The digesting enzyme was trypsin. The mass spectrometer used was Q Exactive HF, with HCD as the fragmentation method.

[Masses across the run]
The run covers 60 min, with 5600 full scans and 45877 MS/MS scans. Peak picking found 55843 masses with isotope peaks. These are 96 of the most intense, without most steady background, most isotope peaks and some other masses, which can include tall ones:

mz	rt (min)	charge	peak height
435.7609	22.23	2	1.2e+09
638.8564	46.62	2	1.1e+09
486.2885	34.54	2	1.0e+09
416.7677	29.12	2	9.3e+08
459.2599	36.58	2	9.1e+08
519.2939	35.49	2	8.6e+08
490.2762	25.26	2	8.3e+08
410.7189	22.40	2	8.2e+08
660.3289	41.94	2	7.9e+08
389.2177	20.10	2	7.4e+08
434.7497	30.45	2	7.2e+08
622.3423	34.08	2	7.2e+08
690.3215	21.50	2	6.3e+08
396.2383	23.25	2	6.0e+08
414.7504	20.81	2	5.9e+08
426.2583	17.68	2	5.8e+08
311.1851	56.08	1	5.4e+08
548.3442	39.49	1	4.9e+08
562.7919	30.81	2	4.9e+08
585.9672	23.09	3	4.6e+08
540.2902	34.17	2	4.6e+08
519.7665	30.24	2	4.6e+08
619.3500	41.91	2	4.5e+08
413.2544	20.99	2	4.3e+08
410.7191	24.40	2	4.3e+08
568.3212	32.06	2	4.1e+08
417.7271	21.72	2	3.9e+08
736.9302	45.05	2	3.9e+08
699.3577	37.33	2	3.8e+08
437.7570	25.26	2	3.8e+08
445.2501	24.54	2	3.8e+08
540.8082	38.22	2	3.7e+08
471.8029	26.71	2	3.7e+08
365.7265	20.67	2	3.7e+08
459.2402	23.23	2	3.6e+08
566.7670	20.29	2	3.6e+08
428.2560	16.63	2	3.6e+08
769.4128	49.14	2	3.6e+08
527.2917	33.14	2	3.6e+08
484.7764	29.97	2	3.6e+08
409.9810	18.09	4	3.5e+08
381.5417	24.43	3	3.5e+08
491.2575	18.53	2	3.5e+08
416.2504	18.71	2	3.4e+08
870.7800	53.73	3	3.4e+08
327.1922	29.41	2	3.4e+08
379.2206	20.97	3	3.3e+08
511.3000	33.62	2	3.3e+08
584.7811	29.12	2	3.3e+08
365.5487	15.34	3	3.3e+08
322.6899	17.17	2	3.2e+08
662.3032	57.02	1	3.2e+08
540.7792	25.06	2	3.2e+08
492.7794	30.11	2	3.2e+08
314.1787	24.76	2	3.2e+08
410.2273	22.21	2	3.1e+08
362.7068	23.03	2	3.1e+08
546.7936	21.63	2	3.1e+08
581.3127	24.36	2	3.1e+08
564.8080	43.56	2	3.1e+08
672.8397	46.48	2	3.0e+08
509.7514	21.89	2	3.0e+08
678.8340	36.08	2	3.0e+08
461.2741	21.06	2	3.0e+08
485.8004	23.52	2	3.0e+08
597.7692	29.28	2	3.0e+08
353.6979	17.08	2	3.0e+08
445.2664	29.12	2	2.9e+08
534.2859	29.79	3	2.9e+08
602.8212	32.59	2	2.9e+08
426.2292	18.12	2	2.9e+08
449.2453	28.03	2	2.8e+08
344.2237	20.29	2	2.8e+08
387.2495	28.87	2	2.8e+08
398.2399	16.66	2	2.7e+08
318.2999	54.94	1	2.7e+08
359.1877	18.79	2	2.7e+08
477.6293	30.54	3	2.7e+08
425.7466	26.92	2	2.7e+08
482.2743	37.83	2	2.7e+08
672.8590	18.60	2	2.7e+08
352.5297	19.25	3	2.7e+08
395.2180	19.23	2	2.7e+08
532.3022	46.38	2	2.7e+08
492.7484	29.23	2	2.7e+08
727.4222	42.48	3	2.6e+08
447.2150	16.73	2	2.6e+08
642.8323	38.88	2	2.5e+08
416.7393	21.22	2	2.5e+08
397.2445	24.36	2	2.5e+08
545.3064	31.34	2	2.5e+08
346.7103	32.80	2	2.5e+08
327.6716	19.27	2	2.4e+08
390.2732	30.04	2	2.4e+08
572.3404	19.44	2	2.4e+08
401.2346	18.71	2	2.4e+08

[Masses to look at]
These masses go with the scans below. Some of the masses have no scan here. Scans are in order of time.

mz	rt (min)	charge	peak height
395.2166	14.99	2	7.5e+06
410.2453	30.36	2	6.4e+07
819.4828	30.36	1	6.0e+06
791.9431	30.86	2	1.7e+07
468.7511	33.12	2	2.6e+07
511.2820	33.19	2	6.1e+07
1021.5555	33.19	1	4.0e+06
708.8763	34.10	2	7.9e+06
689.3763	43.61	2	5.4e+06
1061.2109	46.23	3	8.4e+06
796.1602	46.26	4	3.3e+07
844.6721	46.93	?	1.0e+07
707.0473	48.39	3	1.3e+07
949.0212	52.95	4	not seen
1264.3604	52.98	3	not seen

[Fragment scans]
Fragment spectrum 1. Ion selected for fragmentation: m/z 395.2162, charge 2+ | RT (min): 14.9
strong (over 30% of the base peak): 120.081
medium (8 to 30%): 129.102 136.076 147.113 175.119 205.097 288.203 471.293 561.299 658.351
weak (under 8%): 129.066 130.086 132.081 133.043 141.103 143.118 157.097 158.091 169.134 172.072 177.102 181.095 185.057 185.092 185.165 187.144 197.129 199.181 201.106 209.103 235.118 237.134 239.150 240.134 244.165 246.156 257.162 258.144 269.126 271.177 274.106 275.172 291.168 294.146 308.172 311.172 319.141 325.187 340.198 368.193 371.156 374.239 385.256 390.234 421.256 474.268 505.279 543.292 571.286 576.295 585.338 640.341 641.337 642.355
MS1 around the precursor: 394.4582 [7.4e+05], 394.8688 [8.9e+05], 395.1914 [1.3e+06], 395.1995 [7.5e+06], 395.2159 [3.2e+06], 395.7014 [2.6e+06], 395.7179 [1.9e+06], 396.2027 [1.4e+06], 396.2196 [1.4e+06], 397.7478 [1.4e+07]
Interpretation: FGNPVQK
Probability correct: 0.99
Peak assignments:
120.081,immonium F
129.102,y1-H2O
130.086,y1-NH3
147.113,y1
169.134,internal PV-CO
172.072,internal GN
177.102,a2
197.129,internal PV
205.097,b2
257.162,y2-H2O
258.144,y2-NH3
269.126,internal GNP
275.172,y2
311.172,internal NPV
319.141,b3
325.187,internal PVQ
368.193,internal GNPV
374.239,y3
471.293,y4
585.338,y5
642.355,y6

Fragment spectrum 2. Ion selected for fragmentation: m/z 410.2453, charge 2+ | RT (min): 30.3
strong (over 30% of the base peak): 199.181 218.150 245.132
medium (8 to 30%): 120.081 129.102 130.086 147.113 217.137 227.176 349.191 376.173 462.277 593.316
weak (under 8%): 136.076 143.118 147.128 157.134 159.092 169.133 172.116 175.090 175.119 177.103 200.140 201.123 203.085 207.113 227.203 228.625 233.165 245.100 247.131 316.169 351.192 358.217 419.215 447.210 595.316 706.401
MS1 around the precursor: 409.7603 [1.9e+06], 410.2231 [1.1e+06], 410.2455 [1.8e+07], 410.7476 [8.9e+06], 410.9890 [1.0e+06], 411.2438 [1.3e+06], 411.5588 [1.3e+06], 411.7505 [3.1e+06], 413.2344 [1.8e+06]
Interpretation: LIMLMAK
Probability correct: 0.99
Peak assignments:
129.102,y1-H2O
130.086,y1-NH3
147.113,y1
175.090,internal MA-CO
199.181,a2
200.140,y2-H2O
201.123,y2-NH3
203.085,internal MA
217.137,internal IM-CO
218.150,y2
227.176,b2
245.132,internal IM
316.169,internal LMA
349.191,y3
358.217,b3
376.173,internal MLM
447.210,internal MLMA
462.277,y4
593.316,y5
706.401,y6

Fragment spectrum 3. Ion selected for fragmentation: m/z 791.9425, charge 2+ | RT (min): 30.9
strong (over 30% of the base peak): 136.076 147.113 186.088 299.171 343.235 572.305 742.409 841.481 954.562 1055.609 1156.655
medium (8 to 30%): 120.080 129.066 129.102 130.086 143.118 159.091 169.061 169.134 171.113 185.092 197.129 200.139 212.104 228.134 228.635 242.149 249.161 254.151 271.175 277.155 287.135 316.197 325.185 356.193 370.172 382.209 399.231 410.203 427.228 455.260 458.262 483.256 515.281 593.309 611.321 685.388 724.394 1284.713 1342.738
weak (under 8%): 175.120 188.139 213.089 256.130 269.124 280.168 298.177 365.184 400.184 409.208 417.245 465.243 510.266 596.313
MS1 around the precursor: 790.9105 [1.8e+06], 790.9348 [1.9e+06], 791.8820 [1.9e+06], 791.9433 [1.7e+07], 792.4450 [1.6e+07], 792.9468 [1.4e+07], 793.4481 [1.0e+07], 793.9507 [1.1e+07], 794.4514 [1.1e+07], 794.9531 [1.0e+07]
Interpretation: AGLGQTTIVGIGGDPVK
Probability correct: 0.99
Peak assignments:
129.066,b2
129.102,y1-H2O
130.086,y1-NH3
143.118,internal GL-CO
147.113,y1
169.134,internal PV-CO
171.113,internal GL
185.092,internal DP-CO
186.088,internal GQ
197.129,internal PV
213.089,internal DP
228.134,internal GLG
242.149,b3
269.124,internal GQT-H2O
271.175,a4
287.135,internal GQT
299.171,b4
343.235,y3
356.193,internal GLGQ
410.203,b5-NH3
427.228,b5
458.262,y4
510.266,b6-H2O
515.281,y5
572.305,y6
611.321,b7-H2O
685.388,y7
724.394,b8-H2O
742.409,b8
841.481,b9
954.562,y10
1055.609,y11
1156.655,y12
1284.713,y13

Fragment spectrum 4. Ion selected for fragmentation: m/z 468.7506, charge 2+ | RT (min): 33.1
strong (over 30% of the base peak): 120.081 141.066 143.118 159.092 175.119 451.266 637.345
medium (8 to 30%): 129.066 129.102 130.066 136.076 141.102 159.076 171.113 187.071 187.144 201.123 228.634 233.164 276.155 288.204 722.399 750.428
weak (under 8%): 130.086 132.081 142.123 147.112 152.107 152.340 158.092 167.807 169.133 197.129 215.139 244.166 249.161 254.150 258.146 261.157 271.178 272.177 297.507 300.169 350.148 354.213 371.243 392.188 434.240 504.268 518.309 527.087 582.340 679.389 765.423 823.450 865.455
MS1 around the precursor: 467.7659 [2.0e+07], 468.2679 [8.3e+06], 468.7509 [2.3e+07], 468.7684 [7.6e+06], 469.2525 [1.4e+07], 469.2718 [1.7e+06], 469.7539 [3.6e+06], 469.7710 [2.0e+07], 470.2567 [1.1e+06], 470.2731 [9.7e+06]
Interpretation: ADIWYLR
Probability correct: 0.99
Peak assignments:
136.076,immonium Y
158.092,y1-NH3
159.076,a2
159.092,immonium W
175.119,y1
187.071,b2
271.178,y2-NH3
288.204,y2
434.240,y3-NH3
451.266,y3
637.345,y4
750.428,y5
865.455,y6

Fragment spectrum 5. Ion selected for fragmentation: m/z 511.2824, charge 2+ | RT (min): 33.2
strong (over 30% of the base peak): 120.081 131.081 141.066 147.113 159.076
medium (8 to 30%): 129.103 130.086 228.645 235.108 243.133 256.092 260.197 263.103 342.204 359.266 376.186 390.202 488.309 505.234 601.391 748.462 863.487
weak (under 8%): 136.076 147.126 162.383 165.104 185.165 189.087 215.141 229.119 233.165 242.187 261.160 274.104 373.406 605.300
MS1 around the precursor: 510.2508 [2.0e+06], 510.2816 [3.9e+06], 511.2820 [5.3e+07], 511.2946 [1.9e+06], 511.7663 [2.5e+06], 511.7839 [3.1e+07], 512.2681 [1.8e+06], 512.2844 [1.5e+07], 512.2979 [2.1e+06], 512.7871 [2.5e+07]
Interpretation: GTDFIEVLK
Probability correct: 0.99
Peak assignments:
120.081,immonium F
129.103,y1-H2O
130.086,y1-NH3
131.081,a2
141.066,b2-H2O
147.113,y1
159.076,b2
215.141,internal IE-CO
229.119,internal EV
233.165,internal FI-CO
235.108,internal DF-CO
242.187,y2-H2O
243.133,internal IE
256.092,b3-H2O
260.197,y2
261.160,internal FI
263.103,internal DF
274.104,b3
342.204,internal IEV
359.266,y3
376.186,internal DFI
390.202,internal FIE
488.309,y4
601.391,y5
748.462,y6
863.487,y7

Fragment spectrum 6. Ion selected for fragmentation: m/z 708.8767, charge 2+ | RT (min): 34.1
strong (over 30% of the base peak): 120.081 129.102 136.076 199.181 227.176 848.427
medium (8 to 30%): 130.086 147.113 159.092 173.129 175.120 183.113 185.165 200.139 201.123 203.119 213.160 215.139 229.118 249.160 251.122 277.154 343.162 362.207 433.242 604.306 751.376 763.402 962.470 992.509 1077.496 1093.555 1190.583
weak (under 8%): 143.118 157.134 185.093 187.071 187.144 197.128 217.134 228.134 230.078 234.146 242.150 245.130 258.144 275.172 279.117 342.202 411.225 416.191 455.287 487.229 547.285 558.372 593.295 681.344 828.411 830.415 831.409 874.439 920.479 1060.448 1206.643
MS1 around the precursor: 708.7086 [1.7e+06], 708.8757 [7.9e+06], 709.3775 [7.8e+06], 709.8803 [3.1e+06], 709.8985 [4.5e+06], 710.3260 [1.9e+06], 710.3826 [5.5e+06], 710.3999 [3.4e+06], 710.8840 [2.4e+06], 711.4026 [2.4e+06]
Interpretation: LLIDNPFGNASQK
Probability correct: 0.99
Peak assignments:
120.081,immonium F
129.102,y1-H2O
130.086,y1-NH3
147.113,y1
199.181,a2
201.123,internal ID-CO
217.134,internal PF-CO
227.176,b2
229.118,internal ID
230.078,internal DN
245.130,internal PF
258.144,y2-NH3
275.172,y2
342.202,internal LID
343.162,internal IDN
362.207,y3
416.191,internal NPFG
433.242,y4
455.287,b4
487.229,internal PFGNA
547.285,y5
604.306,y6
751.376,y7
830.415,y8-H2O
848.427,y8
962.470,y9
1077.496,y10
1190.583,y11

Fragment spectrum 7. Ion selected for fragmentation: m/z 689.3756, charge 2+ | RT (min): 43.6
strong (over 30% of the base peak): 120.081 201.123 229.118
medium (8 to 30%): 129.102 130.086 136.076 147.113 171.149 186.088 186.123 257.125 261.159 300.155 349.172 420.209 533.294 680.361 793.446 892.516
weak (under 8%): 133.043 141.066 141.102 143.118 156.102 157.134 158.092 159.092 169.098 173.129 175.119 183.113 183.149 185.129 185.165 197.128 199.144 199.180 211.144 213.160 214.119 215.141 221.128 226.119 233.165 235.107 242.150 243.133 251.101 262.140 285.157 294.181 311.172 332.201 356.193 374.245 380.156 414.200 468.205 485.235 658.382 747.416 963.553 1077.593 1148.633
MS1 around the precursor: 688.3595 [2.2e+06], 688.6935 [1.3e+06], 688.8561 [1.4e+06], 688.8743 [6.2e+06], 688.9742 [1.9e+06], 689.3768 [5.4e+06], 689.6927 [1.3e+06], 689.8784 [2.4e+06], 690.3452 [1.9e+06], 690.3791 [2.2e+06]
Interpretation: DIANAVLFLASDK with an M+1 precursor
Probability correct: 0.99
Peak assignments:
120.081,immonium F
129.102,y1-H2O
130.086,y1-NH3
147.113,y1
157.134,internal IA-CO
158.092,internal AN-CO
185.129,internal IA
185.165,internal VL-CO
186.088,internal AN
201.123,a2
213.160,internal VL
229.118,b2
233.165,internal LF-CO
257.125,internal ANA
261.159,internal LF
262.140,y2
285.157,internal NAV
300.155,b3
349.172,y3
356.193,internal ANAV
374.245,internal LFL
414.200,b4
420.209,y4
468.205,b5-NH3
485.235,b5
533.294,y5
680.361,y6
793.446,y7
892.516,y8
963.553,y9
1077.593,y10
1148.633,y11

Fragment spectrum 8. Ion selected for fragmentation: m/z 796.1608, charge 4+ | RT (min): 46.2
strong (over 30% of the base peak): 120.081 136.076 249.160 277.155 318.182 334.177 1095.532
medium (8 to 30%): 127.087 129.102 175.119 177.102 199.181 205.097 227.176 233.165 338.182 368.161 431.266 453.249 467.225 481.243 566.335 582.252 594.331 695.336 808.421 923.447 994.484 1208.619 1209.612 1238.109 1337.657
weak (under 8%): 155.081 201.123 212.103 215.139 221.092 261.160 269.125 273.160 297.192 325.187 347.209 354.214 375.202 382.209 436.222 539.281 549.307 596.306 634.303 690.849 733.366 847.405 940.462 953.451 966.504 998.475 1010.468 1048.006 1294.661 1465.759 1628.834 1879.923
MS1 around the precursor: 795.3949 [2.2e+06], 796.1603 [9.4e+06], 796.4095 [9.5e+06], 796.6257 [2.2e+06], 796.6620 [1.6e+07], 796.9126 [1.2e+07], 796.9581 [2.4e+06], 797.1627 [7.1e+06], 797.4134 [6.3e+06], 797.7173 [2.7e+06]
Interpretation: LYGFILGPGGLVDHNYKELTADIIDEYR
Probability correct: 0.99
Peak assignments:
120.081,immonium F
127.087,internal GP-CO
136.076,immonium Y
155.081,internal GP
175.119,y1
177.102,internal GF-CO
199.181,internal IL-CO
205.097,internal GF
212.103,internal GPG
215.139,internal LT
221.092,internal YG
227.176,internal IL
233.165,internal FI-CO
249.160,a2
261.160,internal FI
269.125,internal GPGG
277.155,b2
318.182,internal GFI
325.187,internal LGPG
334.177,b3
338.182,y2
368.161,internal YGF
431.266,internal GFIL
453.249,a4
467.225,y3
481.243,b4
539.281,internal PGGLVD
566.335,a5
582.252,y4
594.331,b5
695.336,y5
808.421,y6
923.447,y7
940.462,y15++
994.484,y8
1095.532,y9
1208.619,y10
1209.612,y21++
1238.109,y22++
1294.661,y23++
1337.657,y11
1465.759,y12
1879.923,y15

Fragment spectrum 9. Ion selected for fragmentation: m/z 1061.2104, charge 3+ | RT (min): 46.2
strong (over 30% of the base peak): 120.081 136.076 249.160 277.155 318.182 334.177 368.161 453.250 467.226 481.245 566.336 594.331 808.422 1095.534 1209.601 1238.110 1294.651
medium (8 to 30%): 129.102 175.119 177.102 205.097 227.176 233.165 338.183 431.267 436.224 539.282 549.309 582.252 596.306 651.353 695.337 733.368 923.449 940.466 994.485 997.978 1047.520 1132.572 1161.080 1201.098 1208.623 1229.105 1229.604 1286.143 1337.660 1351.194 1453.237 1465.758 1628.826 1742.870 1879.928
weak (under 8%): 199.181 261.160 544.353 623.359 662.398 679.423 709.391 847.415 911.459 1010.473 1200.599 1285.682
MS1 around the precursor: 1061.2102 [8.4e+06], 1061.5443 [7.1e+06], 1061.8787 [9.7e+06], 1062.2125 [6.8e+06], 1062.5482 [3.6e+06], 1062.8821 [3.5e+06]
Same neutral mass as scan 8, in a different charge state and at about the same time. Recurring here: that scan's y10, y11, y12, y15, y15++, y21++, y22++ and y23++.
Interpretation: LYGFILGPGGLVDHNYKELTADIIDEYR
Probability correct: 0.99
Peak assignments:
120.081,immonium F
136.076,immonium Y
175.119,y1
177.102,internal GF-CO
199.181,internal IL-CO
205.097,internal GF
227.176,internal IL
233.165,internal FI-CO
249.160,a2
261.160,internal FI
277.155,b2
318.182,internal GFI
334.177,b3
338.183,y2
368.161,internal YGF
431.267,internal GFIL
453.250,a4
467.226,y3
481.245,b4
539.282,internal PGGLVD
566.336,a5
582.252,y4
594.331,b5
695.337,y5
808.422,y6
923.449,y7
940.466,y15++
994.485,y8
997.978,y16++
1047.520,y17++
1095.534,y9
1132.572,y19++
1161.080,y20++
1200.599,y21-H2O++
1201.098,y21-NH3++
1208.623,y10
1209.601,y21++
1229.105,y22-H2O++
1229.604,y22-NH3++
1238.110,y22++
1286.143,y23-NH3++
1294.651,y23++
1337.660,y11
1351.194,y24++
1453.237,y26++
1465.758,y12
1628.826,y13
1742.870,y14
1879.928,y15

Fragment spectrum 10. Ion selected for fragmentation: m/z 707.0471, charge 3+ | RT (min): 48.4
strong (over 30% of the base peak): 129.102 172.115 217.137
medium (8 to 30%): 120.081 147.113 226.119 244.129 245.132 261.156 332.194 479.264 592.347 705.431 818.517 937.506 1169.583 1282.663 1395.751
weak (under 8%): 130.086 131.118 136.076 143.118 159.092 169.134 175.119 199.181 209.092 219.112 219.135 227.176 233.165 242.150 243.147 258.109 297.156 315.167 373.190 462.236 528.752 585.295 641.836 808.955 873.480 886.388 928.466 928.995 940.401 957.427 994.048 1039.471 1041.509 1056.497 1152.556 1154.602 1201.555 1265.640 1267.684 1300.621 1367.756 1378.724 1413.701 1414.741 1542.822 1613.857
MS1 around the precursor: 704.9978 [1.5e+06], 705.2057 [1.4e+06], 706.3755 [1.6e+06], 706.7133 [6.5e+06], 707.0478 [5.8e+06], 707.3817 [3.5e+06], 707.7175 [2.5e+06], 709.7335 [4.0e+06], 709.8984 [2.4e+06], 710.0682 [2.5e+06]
Interpretation: MLQEDELRDAVLLLFANK with an M+1 precursor
Probability correct: 0.90
Peak assignments:
120.081,immonium F
129.102,y1-H2O
130.086,y1-NH3
147.113,y1
199.181,internal LL-CO
217.137,a2
219.112,internal FA
227.176,internal LL
242.150,internal LQ
243.147,y2-H2O
244.129,y2-NH3
245.132,b2
258.109,internal QE
261.156,y2
315.167,y3-NH3
332.194,y3
373.190,b3
462.236,y4-NH3
479.264,y4
592.347,y5
705.431,y6
808.955,y14++
818.517,y7
873.480,y15++
928.995,y16-NH3++
937.506,y16++
994.048,y17++
1201.555,b10
1300.621,b11
1413.701,b12

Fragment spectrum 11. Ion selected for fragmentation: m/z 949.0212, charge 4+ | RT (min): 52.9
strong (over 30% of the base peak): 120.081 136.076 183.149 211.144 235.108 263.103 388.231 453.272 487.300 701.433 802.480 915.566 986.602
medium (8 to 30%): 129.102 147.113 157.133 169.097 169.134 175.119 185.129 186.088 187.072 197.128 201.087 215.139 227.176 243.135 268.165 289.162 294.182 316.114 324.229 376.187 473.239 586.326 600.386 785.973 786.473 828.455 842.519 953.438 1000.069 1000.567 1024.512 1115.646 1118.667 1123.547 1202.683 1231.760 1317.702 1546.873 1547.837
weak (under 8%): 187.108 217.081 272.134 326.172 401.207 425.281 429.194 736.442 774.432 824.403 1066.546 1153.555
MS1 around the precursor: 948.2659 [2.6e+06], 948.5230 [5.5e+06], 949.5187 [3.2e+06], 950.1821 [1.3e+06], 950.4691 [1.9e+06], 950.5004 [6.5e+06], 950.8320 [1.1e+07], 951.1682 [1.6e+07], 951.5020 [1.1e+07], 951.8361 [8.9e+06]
Interpretation: DFLPILEPAVQSGRPLLVIAEDVDSEALTTLVVNR with an M+3 precursor
Probability correct: 0.90
Other candidates: DFLPILEPAVQ(+0.98)SGRPLLVIAEDVDSEALTTLVVNR with an M+2 precursor [0.10]
Peak assignments under the best match:
120.081,immonium F
157.133,internal IA-CO
169.097,internal PA
175.119,y1
183.149,internal LP-CO
185.129,internal IA
197.128,internal LT-H2O
201.087,internal AE
211.144,internal LP
215.139,internal LT
217.081,internal SE
227.176,internal IL
235.108,a2
243.135,internal LE
263.103,b2
268.165,internal PAV
272.134,y2-NH3
289.162,y2
316.114,internal AED
324.229,internal LPI
376.187,b3
388.231,y3
401.207,internal SEAL
453.272,internal PILE
473.239,b4
487.300,y4
586.326,b5
600.386,y5
701.433,y6
802.480,y7
828.455,b7
915.566,y8
986.602,y9
1115.646,y10
1202.683,y11
1317.702,y12

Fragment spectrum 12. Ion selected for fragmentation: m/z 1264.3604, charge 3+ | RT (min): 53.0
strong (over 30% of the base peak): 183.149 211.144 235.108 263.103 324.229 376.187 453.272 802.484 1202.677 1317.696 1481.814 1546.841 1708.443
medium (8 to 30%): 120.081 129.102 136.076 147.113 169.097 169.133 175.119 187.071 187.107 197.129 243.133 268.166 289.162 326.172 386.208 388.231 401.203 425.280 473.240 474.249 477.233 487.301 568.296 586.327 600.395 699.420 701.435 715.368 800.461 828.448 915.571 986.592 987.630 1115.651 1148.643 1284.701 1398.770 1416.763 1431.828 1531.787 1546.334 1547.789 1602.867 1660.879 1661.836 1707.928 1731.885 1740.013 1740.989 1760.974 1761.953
Interpretation: DFLPILEPAVQSGRPLLVIAEDVDSEALTTLVVNR with an M+1 precursor
Probability correct: 0.99
Peak assignments:
120.081,immonium F
169.097,internal PA
175.119,y1
183.149,internal LP-CO
211.144,internal LP
235.108,a2
243.133,internal LE
263.103,b2
268.166,internal PAV
289.162,y2
324.229,internal LPI
376.187,b3
388.231,y3
401.203,internal SEAL
453.272,internal PILE
473.240,b4
487.301,y4
586.327,b5
699.420,b6
701.435,y6
800.461,a7
802.484,y7
828.448,b7
915.571,y8
986.592,y9
1115.651,y10
1202.677,y11
1317.696,y12
1398.770,y13-H2O
1416.763,y13
1481.814,y28++
1531.787,y14
1546.334,y29++
1546.841,y29++ isotope
1602.867,y30++
1707.928,y32++
1708.443,y32++ isotope
1731.885,y16

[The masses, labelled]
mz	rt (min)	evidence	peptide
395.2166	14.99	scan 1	FGNPVQK
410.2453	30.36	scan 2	LIMLMAK
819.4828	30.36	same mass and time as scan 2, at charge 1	LIMLMAK
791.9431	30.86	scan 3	AGLGQTTIVGIGGDPVK
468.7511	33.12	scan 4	ADIWYLR
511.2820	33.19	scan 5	GTDFIEVLK
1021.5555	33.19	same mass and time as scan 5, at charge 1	GTDFIEVLK
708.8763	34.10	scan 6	LLIDNPFGNASQK
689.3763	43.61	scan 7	DIANAVLFLASDK with an M+1 precursor
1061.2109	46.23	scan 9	LYGFILGPGGLVDHNYKELTADIIDEYR
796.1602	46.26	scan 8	LYGFILGPGGLVDHNYKELTADIIDEYR
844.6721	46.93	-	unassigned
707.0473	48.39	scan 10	MLQEDELRDAVLLLFANK with an M+1 precursor
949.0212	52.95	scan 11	DFLPILEPAVQSGRPLLVIAEDVDSEALTTLVVNR with an M+3 precursor
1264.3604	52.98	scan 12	DFLPILEPAVQSGRPLLVIAEDVDSEALTTLVVNR with an M+1 precursor